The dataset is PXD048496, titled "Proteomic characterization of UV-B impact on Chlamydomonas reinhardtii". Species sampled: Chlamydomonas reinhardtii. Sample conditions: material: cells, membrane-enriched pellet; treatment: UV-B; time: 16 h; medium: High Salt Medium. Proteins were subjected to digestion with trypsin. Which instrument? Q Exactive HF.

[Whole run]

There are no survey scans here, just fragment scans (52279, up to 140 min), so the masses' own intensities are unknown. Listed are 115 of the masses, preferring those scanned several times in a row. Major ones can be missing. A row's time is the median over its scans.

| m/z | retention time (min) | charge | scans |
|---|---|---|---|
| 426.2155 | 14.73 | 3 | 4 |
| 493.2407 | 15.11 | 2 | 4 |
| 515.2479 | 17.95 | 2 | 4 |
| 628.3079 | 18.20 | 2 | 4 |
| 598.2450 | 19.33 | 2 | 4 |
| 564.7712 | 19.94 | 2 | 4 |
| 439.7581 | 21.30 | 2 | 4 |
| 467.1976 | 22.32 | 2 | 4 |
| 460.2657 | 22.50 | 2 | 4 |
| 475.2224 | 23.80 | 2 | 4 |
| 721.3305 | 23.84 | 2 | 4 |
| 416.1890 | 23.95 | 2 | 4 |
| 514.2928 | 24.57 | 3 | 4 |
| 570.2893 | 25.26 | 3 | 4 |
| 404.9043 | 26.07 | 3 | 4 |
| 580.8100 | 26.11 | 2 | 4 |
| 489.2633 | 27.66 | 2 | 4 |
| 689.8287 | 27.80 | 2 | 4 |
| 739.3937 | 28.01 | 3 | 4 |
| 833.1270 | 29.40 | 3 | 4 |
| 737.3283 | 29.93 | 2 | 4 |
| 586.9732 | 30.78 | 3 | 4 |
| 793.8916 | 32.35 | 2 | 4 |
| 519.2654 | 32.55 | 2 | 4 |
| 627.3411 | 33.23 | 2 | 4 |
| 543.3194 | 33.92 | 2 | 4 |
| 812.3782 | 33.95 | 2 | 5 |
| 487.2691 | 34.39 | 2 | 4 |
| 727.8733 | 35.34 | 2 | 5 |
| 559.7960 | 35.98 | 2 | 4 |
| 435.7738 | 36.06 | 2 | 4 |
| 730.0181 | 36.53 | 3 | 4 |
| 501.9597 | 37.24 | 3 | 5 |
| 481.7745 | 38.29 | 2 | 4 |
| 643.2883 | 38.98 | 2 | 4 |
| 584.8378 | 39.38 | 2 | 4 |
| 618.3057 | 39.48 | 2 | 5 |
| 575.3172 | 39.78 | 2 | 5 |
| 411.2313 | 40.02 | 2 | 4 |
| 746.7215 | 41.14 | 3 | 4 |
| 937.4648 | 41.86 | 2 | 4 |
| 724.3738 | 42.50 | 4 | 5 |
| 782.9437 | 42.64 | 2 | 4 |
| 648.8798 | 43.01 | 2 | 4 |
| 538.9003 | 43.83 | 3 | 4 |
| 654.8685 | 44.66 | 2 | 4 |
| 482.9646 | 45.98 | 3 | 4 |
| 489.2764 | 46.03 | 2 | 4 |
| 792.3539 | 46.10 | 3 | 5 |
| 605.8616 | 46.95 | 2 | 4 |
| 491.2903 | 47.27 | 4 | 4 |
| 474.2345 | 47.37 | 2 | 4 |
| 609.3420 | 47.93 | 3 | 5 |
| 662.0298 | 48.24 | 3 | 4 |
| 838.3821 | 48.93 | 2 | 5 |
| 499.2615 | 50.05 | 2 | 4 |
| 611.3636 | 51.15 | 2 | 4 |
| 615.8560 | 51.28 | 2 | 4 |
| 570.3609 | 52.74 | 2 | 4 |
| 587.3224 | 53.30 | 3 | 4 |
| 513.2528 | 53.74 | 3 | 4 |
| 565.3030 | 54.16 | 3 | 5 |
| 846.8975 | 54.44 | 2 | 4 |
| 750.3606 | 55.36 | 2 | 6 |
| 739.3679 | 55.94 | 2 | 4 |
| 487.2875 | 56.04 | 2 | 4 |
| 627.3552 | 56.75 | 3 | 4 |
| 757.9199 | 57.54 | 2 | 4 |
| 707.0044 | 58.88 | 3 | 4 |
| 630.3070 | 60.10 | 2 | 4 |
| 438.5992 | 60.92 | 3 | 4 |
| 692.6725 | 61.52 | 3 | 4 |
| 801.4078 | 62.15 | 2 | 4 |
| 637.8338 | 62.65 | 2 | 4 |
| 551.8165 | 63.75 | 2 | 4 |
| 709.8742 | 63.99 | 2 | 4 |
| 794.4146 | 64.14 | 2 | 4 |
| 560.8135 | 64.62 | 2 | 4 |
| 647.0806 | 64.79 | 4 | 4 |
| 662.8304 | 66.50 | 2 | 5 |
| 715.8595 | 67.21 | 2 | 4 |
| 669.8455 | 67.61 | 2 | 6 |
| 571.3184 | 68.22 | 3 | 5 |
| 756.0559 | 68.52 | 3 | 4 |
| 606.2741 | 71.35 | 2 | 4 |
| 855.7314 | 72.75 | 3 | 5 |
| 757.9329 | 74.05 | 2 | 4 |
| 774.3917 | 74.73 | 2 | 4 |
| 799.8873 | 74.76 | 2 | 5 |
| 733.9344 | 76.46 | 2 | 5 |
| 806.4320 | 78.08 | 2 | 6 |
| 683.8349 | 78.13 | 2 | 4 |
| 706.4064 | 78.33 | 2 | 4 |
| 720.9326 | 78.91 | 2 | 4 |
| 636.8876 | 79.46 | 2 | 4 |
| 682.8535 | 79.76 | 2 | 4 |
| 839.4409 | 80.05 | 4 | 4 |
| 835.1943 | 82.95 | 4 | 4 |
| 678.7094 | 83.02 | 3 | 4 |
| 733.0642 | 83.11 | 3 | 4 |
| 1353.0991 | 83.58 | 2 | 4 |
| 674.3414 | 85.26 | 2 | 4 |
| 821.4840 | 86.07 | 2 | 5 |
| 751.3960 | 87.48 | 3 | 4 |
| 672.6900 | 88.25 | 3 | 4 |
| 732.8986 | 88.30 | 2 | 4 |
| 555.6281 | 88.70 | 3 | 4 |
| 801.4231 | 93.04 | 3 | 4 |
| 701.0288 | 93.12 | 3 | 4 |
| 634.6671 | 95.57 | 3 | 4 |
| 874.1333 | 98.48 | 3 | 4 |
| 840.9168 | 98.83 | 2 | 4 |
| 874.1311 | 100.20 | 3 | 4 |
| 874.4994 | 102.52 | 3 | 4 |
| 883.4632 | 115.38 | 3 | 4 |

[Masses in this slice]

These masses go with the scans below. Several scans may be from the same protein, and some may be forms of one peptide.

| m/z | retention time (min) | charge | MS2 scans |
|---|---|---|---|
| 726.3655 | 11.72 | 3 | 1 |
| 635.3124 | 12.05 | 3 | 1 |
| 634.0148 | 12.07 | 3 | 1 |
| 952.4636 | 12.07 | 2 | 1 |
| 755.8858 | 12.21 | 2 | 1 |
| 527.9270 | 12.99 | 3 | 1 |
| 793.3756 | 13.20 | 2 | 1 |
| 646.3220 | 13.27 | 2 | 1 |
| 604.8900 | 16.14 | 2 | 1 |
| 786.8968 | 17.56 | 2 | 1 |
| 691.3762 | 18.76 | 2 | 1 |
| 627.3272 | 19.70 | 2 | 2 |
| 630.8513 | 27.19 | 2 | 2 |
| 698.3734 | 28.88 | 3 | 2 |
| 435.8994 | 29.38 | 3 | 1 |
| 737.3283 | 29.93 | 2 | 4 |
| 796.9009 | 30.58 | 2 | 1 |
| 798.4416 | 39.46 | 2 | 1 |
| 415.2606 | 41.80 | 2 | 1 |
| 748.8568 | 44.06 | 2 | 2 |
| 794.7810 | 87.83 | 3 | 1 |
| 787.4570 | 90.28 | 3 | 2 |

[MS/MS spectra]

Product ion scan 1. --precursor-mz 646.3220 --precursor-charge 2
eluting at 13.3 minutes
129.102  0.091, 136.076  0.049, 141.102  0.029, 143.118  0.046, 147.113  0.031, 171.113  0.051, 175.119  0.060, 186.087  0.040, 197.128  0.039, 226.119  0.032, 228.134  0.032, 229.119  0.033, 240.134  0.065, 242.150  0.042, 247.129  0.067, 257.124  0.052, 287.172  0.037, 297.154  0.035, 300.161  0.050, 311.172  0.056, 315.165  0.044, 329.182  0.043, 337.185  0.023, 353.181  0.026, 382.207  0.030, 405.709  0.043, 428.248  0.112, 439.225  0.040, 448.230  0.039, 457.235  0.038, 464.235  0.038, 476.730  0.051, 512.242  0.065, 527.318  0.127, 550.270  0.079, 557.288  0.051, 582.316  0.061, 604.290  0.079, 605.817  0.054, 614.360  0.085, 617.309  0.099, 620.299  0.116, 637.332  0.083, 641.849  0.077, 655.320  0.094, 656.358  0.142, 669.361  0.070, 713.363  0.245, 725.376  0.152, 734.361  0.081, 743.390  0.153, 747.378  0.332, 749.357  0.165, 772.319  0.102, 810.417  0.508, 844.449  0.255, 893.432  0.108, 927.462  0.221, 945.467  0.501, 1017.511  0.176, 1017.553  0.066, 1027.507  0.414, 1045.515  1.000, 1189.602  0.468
Ranked matches:
#1 KAEVVESTSGGLD (confident)
Source protein: Cytochrome b6-f complex subunit petO, chloroplastic (PETO, Q9LLC6)
Fragment assignments:
b11 1045.515
b11-H2O 1027.507
b8 844.449
b7 743.390
b7-H2O 725.376
b6 656.358
b5 527.318
b4 428.248
y2 247.129
b3-H2O 311.172
internal GL 171.113
internal GL-CO 143.118
internal SGGL 315.165
b3 329.182
b9-H2O²⁺ 457.235
y2-H2O 229.119
internal GGL 228.134

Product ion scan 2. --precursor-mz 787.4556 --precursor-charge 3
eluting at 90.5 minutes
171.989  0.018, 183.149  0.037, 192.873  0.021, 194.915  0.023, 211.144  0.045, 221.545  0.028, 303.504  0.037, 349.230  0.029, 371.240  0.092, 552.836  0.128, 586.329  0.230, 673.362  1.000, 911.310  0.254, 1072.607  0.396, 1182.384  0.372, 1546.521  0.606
Ranked matches:
#1 LAPLLEKLPELAASQLSGSAPVR (possible)
Source protein: Eukaryotic translation initiation factor 3 subunit A (CHLRE_13g564250v5, A0A2K3CZ51), if the peptide is right
Fragment assignments:
y7 673.362
y6 586.329
b10²⁺ 552.836
y3 371.240
internal PL 211.144
internal PL-CO 183.149

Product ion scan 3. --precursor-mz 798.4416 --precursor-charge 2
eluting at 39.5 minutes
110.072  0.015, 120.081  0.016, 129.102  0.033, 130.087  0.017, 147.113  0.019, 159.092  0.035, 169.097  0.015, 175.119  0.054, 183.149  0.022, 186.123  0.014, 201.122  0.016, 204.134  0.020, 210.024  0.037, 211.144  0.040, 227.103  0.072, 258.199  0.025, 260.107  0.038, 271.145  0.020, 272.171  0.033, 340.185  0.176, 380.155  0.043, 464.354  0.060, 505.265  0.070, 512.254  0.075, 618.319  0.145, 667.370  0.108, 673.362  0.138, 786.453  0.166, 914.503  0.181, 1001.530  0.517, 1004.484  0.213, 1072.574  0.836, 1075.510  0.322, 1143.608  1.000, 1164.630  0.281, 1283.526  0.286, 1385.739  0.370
Ranked matches:
#1 LPELAASQLSGSAPVR (confident)
Source protein: Eukaryotic translation initiation factor 3 subunit A (CHLRE_13g564250v5, A0A2K3CZ51)
Fragment assignments:
y12 1143.608
y11 1072.574
y10 1001.530
y14 1385.739
y9 914.503
b3 340.185
y8 786.453
y7 673.362
internal PE 227.103
y1 175.119
b2 211.144
a2 183.149
internal LS 201.122
internal AP 169.097

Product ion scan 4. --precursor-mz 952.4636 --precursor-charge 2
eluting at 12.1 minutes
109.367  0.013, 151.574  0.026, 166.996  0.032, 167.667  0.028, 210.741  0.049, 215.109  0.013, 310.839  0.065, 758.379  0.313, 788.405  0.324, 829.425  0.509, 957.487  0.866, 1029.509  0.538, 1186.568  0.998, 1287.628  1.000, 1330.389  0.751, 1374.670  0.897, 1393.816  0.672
Ranked matches:
#1 AASGTAASTSAAGAAGAGGAAAAGR (possible)
Source protein: Mitochondrial carrier protein (CHLRE_06g286050v5, A0A2K3DPZ8), if the peptide is right
Fragment assignments:
y17 1287.628
y18 1374.670
y13 957.487
y11 829.425
y10 758.379

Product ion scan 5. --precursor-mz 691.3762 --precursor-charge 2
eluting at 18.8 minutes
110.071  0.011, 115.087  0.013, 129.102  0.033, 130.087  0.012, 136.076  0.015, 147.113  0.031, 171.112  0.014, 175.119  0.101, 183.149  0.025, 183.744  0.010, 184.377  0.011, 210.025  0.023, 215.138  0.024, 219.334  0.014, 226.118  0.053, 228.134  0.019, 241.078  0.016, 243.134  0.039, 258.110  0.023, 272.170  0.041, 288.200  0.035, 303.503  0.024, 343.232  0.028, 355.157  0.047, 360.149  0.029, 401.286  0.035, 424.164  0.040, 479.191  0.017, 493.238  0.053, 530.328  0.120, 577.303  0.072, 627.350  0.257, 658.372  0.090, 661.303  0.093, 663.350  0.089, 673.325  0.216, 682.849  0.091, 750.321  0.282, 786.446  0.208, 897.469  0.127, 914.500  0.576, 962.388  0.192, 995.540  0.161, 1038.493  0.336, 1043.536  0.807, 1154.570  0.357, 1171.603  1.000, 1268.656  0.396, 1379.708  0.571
Ranked matches:
#1 LPQEQQQELLR (confident)
Source protein: Integral membrane protein (CHLRE_04g228450v5, A0A2K3DUS2)
Fragment assignments:
y9 1171.603
y8 1043.536
y7 914.500
y10 1268.656
y9-NH3 1154.570
y6 786.446
y7-NH3 897.469
y4 530.328
y1 175.119
y9-H2O²⁺ 577.303
internal PQ 226.118
internal PQE 355.157
internal EL 243.134
y3 401.286
y2 288.200
a2 183.149
internal EL-CO 215.138
internal QE 258.110

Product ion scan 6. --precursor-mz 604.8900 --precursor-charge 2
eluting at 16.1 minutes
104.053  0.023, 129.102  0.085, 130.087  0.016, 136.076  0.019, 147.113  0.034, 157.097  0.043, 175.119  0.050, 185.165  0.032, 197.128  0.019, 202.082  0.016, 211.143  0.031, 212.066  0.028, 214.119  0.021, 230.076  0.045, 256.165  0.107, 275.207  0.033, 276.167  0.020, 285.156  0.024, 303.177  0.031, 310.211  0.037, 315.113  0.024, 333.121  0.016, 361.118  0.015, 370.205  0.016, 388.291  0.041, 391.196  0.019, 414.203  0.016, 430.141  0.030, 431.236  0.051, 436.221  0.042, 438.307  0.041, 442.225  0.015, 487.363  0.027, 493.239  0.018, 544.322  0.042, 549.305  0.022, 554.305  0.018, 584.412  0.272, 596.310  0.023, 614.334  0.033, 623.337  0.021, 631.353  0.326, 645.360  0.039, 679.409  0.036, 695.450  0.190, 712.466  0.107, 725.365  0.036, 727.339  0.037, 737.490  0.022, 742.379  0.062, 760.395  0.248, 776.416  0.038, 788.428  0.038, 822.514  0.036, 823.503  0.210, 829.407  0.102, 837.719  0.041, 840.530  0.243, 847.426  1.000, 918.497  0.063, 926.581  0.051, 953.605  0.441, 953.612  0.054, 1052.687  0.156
Ranked matches:
#1 GVVLQQPVLKK (confident)
Source protein: Cytochrome b6-f complex subunit petO, chloroplastic (PETO, Q9LLC6)
Fragment assignments:
y5 584.412
y7 840.530
y7-NH3 823.503
y6-NH3 695.450
y9 1052.687
b3 256.165
y6 712.466
a2 129.102
y8 953.612
b2 157.097
y3 388.291
internal PVLK 438.307
internal PVL 310.211
y1 147.113
y2 275.207
y4 487.363
internal LQQ 370.205
y1-NH3 130.087

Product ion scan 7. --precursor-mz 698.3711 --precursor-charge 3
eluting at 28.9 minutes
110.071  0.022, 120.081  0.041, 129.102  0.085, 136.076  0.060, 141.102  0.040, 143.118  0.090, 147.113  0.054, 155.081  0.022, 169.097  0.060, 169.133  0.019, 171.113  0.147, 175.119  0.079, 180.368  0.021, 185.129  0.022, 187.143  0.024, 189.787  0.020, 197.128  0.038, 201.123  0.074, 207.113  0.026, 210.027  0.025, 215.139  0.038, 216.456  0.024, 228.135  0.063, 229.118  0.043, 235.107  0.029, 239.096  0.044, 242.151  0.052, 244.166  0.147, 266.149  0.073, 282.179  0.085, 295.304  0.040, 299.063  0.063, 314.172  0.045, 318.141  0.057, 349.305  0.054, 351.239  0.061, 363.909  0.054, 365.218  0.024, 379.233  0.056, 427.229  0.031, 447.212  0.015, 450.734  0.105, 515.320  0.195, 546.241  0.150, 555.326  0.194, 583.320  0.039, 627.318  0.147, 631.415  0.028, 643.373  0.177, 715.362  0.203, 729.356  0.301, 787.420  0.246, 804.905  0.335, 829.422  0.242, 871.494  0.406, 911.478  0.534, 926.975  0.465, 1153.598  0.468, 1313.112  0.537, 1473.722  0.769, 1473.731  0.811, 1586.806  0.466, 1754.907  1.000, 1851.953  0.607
Ranked matches:
#1 GLAPPALPQSDAPNVAAEKPK plus a sodium ion in place of a proton (+21.982 Da), site not determined (possible)
Source protein: Cytochrome b6-f complex subunit petO, chloroplastic (PETO, Q9LLC6), if the peptide is right
Fragment assignments:
y17 1754.907
y14 1473.731
y18 1851.953
y15 1586.806
y16²⁺ 829.422
y6 643.373
b2 171.113
y2 244.166
a2 143.118
internal LAP 282.179
y1-H2O 129.102
internal APP 266.149
internal LAPP 379.233
y1 147.113
b3 242.151

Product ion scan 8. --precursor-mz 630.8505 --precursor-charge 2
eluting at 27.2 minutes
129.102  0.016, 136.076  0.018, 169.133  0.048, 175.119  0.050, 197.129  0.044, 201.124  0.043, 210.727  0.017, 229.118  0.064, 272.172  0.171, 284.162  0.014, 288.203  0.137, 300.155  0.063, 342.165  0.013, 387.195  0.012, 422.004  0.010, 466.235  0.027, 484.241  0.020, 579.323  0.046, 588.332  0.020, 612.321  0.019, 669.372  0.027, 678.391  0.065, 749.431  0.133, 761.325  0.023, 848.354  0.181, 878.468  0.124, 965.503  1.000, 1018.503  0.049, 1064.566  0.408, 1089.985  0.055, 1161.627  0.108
Ranked matches:
#1 VPVSEAVLYQR (confident)
Source protein: Signal peptide peptidase (CHLRE_14g617300v5, A0A2K3CXQ3)
Fragment assignments:
y8 965.503
y9 1064.566
y6 749.431
y7 878.468
y10 1161.627
y5 678.391
internal EAV 300.155
y1 175.119
a2 169.133
y4 579.323
b2 197.129
y3 466.235
internal PVSEA 484.241
imm Y 136.076
internal PVS 284.162

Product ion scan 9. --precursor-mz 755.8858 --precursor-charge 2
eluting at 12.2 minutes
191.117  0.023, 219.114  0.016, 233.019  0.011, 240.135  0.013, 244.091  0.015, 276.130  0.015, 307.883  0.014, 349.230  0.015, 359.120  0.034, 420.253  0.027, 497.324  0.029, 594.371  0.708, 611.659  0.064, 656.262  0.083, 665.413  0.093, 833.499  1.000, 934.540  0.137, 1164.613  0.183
Ranked matches:
#1 AFQDDTPAAPPPKR (confident)
Source protein: Cytochrome b6-f complex subunit petO, chloroplastic (PETO, Q9LLC6)
Fragment assignments:
y8 833.499
y5 594.371
y11 1164.613
y9 934.540
y6 665.413
internal QDD 359.120
y4 497.324
a2 191.117
b2 219.114
internal PAA 240.135

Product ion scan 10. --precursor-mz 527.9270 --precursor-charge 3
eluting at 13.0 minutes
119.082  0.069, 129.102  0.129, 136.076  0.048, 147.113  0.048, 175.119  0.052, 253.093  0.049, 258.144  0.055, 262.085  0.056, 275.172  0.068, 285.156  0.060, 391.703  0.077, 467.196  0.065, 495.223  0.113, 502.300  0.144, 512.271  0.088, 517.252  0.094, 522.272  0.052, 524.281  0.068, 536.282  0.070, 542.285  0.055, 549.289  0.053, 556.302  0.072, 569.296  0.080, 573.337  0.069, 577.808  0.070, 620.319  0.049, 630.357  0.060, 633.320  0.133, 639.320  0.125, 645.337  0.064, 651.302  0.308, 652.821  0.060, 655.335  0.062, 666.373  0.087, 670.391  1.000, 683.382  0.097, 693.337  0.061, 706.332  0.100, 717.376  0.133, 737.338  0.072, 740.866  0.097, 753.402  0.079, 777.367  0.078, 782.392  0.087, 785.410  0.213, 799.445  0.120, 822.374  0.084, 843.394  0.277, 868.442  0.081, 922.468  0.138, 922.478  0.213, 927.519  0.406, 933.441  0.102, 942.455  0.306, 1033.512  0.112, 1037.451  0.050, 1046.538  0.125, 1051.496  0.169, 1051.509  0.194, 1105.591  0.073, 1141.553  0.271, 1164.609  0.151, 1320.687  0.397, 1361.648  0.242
Ranked matches:
#1 TC[Carbamidomethyl]GVIEHDPAGGIQK (confident)
Source protein: alcohol dehydrogenase (adhE, Q1RS84)
Fragment assignments:
y7 670.391
y13 1320.687
y8 785.410
y9 922.478
y10 1051.509
y11 1164.609
y5 502.300
y1-H2O 129.102
internal IEHD 495.223
y10-H2O 1033.512
y14²⁺ 740.866
y10-H2O²⁺ 517.252
y6-NH3 556.302
y6 573.337
internal PAGGIQ 524.281
y2 275.172
b2 262.085
y2-NH3 258.144
y1 147.113

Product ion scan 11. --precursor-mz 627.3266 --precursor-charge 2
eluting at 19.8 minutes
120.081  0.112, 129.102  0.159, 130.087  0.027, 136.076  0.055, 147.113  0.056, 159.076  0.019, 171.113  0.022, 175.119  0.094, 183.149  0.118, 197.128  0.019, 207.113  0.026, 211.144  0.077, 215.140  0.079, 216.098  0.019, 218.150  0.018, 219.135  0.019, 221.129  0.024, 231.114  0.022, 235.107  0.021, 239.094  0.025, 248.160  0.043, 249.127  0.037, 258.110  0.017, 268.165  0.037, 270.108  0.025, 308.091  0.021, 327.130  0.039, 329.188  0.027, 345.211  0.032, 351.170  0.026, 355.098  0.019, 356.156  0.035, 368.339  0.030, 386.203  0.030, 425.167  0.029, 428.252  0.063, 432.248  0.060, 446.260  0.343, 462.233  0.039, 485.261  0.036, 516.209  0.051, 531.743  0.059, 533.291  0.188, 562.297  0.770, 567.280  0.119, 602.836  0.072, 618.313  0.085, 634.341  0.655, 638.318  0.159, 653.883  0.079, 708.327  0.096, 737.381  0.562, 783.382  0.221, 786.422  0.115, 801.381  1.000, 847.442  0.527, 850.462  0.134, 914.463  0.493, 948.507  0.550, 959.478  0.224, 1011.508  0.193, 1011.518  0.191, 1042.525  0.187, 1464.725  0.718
Ranked matches:
#1 LEPLYAM[Oxidation]TATK (confident)
Source protein: Eukaryotic translation initiation factor 3 subunit A (CHLRE_13g564250v5, A0A2K3CZ51)
Fragment assignments:
y7 801.381
y7-CH4SO 737.381
y8 914.463
y9 1011.518
y6 638.318
y1-H2O 129.102
y8-CH4SO 850.462
y5 567.280
a2 215.140
y1 147.113
imm Y 136.076
y2 248.160
y1-NH3 130.087

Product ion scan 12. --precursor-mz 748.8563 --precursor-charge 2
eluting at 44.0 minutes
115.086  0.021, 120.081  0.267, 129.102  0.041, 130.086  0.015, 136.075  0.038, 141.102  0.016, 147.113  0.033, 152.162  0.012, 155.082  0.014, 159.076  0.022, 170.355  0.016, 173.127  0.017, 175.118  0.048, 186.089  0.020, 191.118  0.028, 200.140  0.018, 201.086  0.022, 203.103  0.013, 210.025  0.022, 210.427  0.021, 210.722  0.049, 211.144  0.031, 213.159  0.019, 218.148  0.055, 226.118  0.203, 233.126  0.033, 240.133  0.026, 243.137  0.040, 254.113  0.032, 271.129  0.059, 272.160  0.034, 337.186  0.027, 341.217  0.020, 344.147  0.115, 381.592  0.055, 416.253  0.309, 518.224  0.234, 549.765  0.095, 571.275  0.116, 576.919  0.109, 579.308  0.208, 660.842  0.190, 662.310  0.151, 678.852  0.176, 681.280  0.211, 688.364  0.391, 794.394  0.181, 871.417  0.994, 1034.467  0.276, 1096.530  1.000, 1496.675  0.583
Ranked matches:
#1 [Gln->pyro-Glu]-QAAFPQYEYPTAK (confident)
Source protein: alcohol dehydrogenase (adhE, Q1RS84)
Fragment assignments:
y9 1096.530
y7 871.417
y4 416.253
imm F 120.081
internal PQYE 518.224
y5 579.308
a3 226.118
y2 218.148
y1-H2O 129.102
imm Y 136.075
y1 147.113
b3 254.113
y2-H2O 200.140
y1-NH3 130.086
a2 155.082

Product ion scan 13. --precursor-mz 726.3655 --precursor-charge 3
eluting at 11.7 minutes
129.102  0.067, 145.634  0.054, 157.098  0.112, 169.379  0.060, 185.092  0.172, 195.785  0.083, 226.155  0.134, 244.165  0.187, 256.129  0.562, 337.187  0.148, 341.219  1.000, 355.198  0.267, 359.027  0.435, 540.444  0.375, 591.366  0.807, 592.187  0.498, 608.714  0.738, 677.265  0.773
Ranked matches:
#1 SPAVAANEEAGKAQEQPSAPPK (possible)
Source protein: Mitochondrial carrier protein (CHLRE_06g286050v5, A0A2K3DPZ8), if the peptide is right
Fragment assignments:
y3 341.219
b3 256.129
b4 355.198
y2 244.165
b2 185.092
b4-H2O 337.187
y2-H2O 226.155
a2 157.098
y1-H2O 129.102

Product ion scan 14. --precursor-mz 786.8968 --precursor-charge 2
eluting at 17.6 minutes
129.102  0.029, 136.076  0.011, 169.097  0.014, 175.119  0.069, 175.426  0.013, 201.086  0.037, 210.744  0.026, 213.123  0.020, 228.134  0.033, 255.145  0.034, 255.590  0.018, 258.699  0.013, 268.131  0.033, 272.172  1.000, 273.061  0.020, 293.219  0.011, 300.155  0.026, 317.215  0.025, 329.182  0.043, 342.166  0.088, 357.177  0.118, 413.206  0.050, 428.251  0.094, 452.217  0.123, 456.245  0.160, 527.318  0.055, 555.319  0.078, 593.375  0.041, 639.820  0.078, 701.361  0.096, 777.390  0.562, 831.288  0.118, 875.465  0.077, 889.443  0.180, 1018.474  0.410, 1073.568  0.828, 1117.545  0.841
Ranked matches:
#1 [Formyl]-KAEVVESTSGGLDPR (possible)
#2 K[Formyl]AEVVESTSGGLDPR (unlikely)
Same sequence; the site is what is uncertain.
Source protein: Cytochrome b6-f complex subunit petO, chloroplastic (PETO, Q9LLC6), if the peptide is right
Fragment assignments for the leading candidate:
y2 272.172
y11 1117.545
y10 1018.474
y9 889.443
b4 456.245
b3 357.177
y7 701.361
a4 428.251
b5 555.319
y1 175.119
a5 527.318
a3 329.182
internal AE 201.086
y2-NH3 255.145
b2 228.134
a1 129.102
internal AEV 300.155

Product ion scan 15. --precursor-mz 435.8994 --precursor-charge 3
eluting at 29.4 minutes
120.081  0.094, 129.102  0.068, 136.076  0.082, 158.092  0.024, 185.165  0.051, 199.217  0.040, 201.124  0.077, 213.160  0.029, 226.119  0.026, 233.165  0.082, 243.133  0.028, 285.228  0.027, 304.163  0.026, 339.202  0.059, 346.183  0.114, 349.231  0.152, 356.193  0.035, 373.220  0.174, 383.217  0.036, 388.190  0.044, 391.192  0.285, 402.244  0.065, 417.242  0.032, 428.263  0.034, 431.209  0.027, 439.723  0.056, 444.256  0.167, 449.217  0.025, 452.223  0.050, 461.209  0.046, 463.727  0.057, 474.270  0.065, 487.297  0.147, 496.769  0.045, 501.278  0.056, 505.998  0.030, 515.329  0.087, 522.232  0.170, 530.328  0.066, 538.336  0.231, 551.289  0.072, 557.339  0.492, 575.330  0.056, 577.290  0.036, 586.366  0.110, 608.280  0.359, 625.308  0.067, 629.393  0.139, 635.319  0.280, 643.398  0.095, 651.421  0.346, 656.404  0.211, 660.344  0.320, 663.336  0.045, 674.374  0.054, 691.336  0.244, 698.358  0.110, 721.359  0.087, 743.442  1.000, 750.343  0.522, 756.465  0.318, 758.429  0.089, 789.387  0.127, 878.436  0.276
Ranked matches:
#1 NTVIKDLMSER (confident)
Source protein: Eukaryotic translation initiation factor 3 subunit A (CHLRE_13g564250v5, A0A2K3CZ51)
Fragment assignments:
y6 750.343
y3 391.192
y5 635.319
y7 878.436
b5-H2O 538.336
y4 522.232
y7²⁺ 439.723
y7-NH3²⁺ 431.209
y2 304.163
y1-NH3 158.092
Probably mixed in: KALPGALVLAPTR, 3+, precursor 436.28. Ions: y3 373.220, y4 444.256, y5 557.339, b7 651.421, y6 656.404

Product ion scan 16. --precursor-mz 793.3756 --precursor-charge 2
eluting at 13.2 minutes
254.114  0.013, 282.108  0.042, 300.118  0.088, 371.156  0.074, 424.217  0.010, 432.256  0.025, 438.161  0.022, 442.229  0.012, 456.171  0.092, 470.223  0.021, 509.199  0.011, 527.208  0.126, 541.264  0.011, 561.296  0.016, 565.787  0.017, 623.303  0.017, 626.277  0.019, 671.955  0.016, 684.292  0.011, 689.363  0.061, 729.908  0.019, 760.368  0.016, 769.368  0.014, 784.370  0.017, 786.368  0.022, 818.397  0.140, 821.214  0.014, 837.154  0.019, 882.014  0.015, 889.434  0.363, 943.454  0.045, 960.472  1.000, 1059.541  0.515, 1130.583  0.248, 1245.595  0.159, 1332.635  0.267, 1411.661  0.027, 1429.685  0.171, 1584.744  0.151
Ranked matches:
#1 [Formyl]-GAPSDAVAAEQEKER (probable)
Source protein: Eukaryotic translation initiation factor 3 subunit A (CHLRE_13g564250v5, A0A2K3CZ51)
Fragment assignments:
y8 960.472
y9 1059.541
y7 889.434
y12 1332.635
y10 1130.583
y13 1429.685
y11 1245.595
y6 818.397
b6 527.208
b5 456.171
internal PSD 300.118
internal APSD 371.156
y5 689.363
y8-NH3 943.454
internal PSD-H2O 282.108
y3 432.256
b5-H2O 438.161
internal PSDAV 470.223
b7 626.277
y11²⁺ 623.303
parent-H2O²⁺ 784.370
y10²⁺ 565.787
y4 561.296
b3 254.114
internal PSDAVA 541.264
b6-H2O 509.199

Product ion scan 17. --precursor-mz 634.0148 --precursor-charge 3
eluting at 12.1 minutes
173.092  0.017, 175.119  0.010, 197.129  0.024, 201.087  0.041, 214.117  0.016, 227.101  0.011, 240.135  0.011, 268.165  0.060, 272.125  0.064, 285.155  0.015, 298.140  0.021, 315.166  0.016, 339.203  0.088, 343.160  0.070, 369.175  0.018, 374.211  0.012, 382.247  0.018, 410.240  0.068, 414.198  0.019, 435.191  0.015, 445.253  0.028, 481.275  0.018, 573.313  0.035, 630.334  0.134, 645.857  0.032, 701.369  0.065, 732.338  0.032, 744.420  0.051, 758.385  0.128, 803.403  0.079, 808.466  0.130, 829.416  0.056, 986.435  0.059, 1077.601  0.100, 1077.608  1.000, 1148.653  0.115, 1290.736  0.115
Ranked matches:
#1 AEAAAPVAAAPATPHAEVKK (probable)
Source protein: alcohol dehydrogenase (adhE, Q1RS84)
Fragment assignments:
y10 1077.608
y7 808.466
y11 1148.653
y13 1290.736
internal AAPV 339.203
b4 343.160
internal PVAAA 410.240
b3 272.125
internal APV 268.165
b2 201.087
y13²⁺ 645.857
internal PV 197.129
b5 414.198
a2 173.092
internal AAA 214.117
a4 315.166
internal AAP 240.135

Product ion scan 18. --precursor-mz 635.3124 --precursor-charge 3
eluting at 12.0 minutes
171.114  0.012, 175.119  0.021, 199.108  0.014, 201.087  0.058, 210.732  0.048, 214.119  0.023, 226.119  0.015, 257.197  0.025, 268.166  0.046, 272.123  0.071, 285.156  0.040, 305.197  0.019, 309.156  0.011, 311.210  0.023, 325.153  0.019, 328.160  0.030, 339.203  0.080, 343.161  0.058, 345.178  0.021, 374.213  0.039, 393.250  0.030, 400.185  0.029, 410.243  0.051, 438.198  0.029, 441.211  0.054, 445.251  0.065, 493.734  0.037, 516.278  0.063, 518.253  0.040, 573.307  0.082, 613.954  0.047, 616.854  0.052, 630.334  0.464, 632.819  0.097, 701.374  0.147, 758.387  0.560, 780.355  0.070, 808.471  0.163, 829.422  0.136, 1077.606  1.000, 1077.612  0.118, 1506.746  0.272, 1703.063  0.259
Ranked matches:
#1 AASGTAASTSAAGAAGAGGAAAAGR (probable)
Source protein: Mitochondrial carrier protein (CHLRE_06g286050v5, A0A2K3DPZ8)
Fragment assignments:
y10 758.387
y8 630.334
y9 701.374
y11 829.422
y7 573.307
y5 445.251
b6-H2O 441.211
internal AAAA 285.156
y4 374.213
internal AAA 214.119
y1 175.119
Probably mixed in: AEAAAPVAAAPATPHAEVKK, 3+, precursor 634.01. Ions: b2 201.087, b3 272.123, b4 343.161, y7 808.471, y10 1077.606

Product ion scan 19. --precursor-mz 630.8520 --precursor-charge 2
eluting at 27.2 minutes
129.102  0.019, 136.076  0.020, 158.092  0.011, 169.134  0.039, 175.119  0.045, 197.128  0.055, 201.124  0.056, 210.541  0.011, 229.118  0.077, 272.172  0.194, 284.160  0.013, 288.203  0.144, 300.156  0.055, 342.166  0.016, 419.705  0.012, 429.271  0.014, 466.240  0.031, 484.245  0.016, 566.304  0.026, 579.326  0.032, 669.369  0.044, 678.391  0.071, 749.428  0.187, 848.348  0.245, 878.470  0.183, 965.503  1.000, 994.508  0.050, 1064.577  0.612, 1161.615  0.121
The same precursor as scan 8 and at about the same time. The peaks in common include scan 8's y3, y4, y5, y6, y7, y8, y9 and y10.
Ranked matches:
#1 VPVSEAVLYQR (confident)
Source protein: Signal peptide peptidase (CHLRE_14g617300v5, A0A2K3CXQ3)
Fragment assignments:
y8 965.503
y9 1064.577
y6 749.428
y7 878.470
y10 1161.615
y5 678.391
internal EAV 300.156
b2 197.128
y1 175.119
a2 169.134
y4 579.326
y3 466.240
imm Y 136.076
internal PVS 284.160
y1-NH3 158.092

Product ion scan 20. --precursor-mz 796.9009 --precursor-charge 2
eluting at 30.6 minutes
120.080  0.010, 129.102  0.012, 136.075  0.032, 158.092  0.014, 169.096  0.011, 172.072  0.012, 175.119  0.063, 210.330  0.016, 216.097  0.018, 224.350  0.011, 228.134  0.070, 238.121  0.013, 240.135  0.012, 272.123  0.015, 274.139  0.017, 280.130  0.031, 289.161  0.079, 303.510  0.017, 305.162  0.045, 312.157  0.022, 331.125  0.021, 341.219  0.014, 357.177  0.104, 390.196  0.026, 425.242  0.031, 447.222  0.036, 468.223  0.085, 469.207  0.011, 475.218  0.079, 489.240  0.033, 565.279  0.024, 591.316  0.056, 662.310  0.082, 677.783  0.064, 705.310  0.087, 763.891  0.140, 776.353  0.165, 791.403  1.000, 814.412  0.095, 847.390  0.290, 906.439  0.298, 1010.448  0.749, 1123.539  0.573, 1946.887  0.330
Ranked matches:
#1 VQEILYAATAEDGGR (confident)
Source protein: Microtubule-associated protein EB1 (CHLRE_17g741200v5, Q84TR5)
Fragment assignments:
y10 1010.448
y11 1123.539
y9 847.390
y8 776.353
b3 357.177
y7 705.310
y3 289.161
b2 228.134
y1 175.119
imm Y 136.075
y1-NH3 158.092

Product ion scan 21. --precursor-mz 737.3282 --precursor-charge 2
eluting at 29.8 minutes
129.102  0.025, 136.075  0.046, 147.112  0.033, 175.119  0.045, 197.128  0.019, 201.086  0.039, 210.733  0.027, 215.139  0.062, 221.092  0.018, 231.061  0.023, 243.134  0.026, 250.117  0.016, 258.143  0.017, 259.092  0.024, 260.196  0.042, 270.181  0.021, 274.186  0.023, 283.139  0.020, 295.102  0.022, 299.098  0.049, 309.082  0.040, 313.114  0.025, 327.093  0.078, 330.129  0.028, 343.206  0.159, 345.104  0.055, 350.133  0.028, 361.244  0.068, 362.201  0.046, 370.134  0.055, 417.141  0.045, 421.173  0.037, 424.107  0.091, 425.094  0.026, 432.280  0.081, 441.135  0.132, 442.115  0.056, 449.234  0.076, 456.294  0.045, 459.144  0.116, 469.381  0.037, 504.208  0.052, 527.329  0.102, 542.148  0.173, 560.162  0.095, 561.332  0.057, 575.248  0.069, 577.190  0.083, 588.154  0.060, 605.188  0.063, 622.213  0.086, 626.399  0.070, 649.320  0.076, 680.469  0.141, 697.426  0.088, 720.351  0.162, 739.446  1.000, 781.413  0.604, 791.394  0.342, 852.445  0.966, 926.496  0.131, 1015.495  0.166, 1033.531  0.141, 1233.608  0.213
Ranked matches:
#1 [Formyl]-DSNNYAGYEATLK (likely)
#2 DS[Formyl]NNYAGYEATLK (unlikely)
Same sequence; the site is what is uncertain.
Source protein: Cytochrome b6-f complex subunit petO, chloroplastic (PETO, Q9LLC6), if the peptide is right
Fragment assignments for the leading candidate:
y8 852.445
y7 781.413
b4-H2O 441.135
b4 459.144
b5 622.213
y4 432.280
b3-H2O 327.093
y3 361.244
b5-NH3 605.188
b4-NH3 442.115
b3 345.104
imm Y 136.075
y2 260.196
internal AGYE 421.173
y1 147.112
internal GYE 350.133
y1-H2O 129.102
b2 231.061

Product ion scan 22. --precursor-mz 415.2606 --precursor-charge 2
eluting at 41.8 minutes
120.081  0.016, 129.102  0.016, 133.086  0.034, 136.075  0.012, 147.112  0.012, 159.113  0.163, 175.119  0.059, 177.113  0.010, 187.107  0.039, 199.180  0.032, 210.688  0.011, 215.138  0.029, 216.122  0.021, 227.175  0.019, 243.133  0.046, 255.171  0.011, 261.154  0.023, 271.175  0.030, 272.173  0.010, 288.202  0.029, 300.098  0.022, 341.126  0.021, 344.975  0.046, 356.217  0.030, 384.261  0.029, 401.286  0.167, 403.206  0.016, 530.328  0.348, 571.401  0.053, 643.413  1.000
Ranked matches:
#1 SVLEILR (confident)
Source protein: Eukaryotic translation initiation factor 3 subunit A (CHLRE_13g564250v5, A0A2K3CZ51)
Fragment assignments:
y5 643.413
y4 530.328
y3 401.286
a2 159.113
y1 175.119
internal LE 243.133
b2 187.107
internal IL-CO 199.180
internal LEI 356.217
y2-NH3 271.175
y3-NH3 384.261
internal LE-CO 215.138
y2 288.202
internal IL 227.175

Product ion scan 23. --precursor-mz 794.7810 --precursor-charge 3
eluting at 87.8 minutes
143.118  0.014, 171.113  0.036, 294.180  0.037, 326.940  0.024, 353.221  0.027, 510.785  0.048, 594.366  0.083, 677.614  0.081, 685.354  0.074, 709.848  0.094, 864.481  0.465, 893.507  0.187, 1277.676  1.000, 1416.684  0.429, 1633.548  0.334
Ranked matches:
#1 VAEPVGVIAGIVPTTNPTSTAIFK (possible)
Source protein: alcohol dehydrogenase (adhE, Q1RS84), if the peptide is right
Fragment assignments:
y12 1277.676
y8 864.481
b10 893.507
y2 294.180
b2 171.113
a2 143.118

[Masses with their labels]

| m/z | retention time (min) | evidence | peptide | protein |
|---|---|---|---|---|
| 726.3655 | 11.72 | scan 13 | SPAVAANEEAGKAQEQPSAPPK (uncertain) | Mitochondrial carrier protein (A0A2K3DPZ8), if the peptide is right |
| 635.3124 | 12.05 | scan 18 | AASGTAASTSAAGAAGAGGAAAAGR | Mitochondrial carrier protein (A0A2K3DPZ8) |
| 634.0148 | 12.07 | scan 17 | AEAAAPVAAAPATPHAEVKK | adhE |
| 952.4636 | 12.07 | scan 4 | AASGTAASTSAAGAAGAGGAAAAGR (uncertain) | Mitochondrial carrier protein (A0A2K3DPZ8), if the peptide is right |
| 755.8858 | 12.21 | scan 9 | AFQDDTPAAPPPKR | PETO |
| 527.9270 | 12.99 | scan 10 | TC[Carbamidomethyl]GVIEHDPAGGIQK | adhE |
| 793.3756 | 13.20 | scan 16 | [Formyl]-GAPSDAVAAEQEKER | Eukaryotic translation initiation factor 3 subunit A (A0A2K3CZ51) |
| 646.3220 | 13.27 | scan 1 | KAEVVESTSGGLD | PETO |
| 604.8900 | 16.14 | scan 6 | GVVLQQPVLKK | PETO |
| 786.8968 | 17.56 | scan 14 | [Formyl]-KAEVVESTSGGLDPR (only a guess) | PETO, if the peptide is right |
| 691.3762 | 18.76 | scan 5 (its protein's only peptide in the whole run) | LPQEQQQELLR | Integral membrane protein (A0A2K3DUS2) (rests on one peptide) |
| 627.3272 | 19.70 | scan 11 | LEPLYAM[Oxidation]TATK | Eukaryotic translation initiation factor 3 subunit A (A0A2K3CZ51) |
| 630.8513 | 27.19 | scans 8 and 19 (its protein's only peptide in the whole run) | VPVSEAVLYQR | Signal peptide peptidase (A0A2K3CXQ3) (rests on one peptide) |
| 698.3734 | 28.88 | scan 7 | GLAPPALPQSDAPNVAAEKPK and a sodium ion in place of a proton (+21.982 Da), position not fixed by the fragments (only a guess) | PETO, if the peptide is right |
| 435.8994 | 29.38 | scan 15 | NTVIKDLMSER | Eukaryotic translation initiation factor 3 subunit A (A0A2K3CZ51) |
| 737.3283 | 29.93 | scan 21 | [Formyl]-DSNNYAGYEATLK (uncertain) | PETO, if the peptide is right |
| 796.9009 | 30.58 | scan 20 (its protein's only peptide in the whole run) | VQEILYAATAEDGGR | Microtubule-associated protein EB1 (Q84TR5) (rests on one peptide) |
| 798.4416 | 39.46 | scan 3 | LPELAASQLSGSAPVR | Eukaryotic translation initiation factor 3 subunit A (A0A2K3CZ51) |
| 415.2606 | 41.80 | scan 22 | SVLEILR | Eukaryotic translation initiation factor 3 subunit A (A0A2K3CZ51) |
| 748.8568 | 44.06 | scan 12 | [Gln->pyro-Glu]-QAAFPQYEYPTAK | adhE |
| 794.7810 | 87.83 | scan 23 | VAEPVGVIAGIVPTTNPTSTAIFK (uncertain) | adhE, if the peptide is right |
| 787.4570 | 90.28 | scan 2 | LAPLLEKLPELAASQLSGSAPVR (uncertain) | Eukaryotic translation initiation factor 3 subunit A (A0A2K3CZ51), if the peptide is right |

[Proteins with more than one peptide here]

- Scans 1, 6 and 9: 3 peptides of Cytochrome b6-f complex subunit petO, chloroplastic (PETO, Q9LLC6). These scans cover residues 52-76 and 101-113 of its 198 residues. Scans 7, 14 and 21 may belong here too.
- Scans 3, 11, 15, 16 and 22: 5 peptides of Eukaryotic translation initiation factor 3 subunit A (CHLRE_13g564250v5, A0A2K3CZ51). These scans cover residues 166-172, 177-187, 346-360, 431-446 and 668-678 of its 1033 residues. Scan 2 may belong here too.
- Scans 10, 12 and 17: 3 peptides of alcohol dehydrogenase (adhE, Q1RS84). These scans cover residues 54-73, 162-176 and 834-846 of its 954 residues. Scan 23 may belong here too.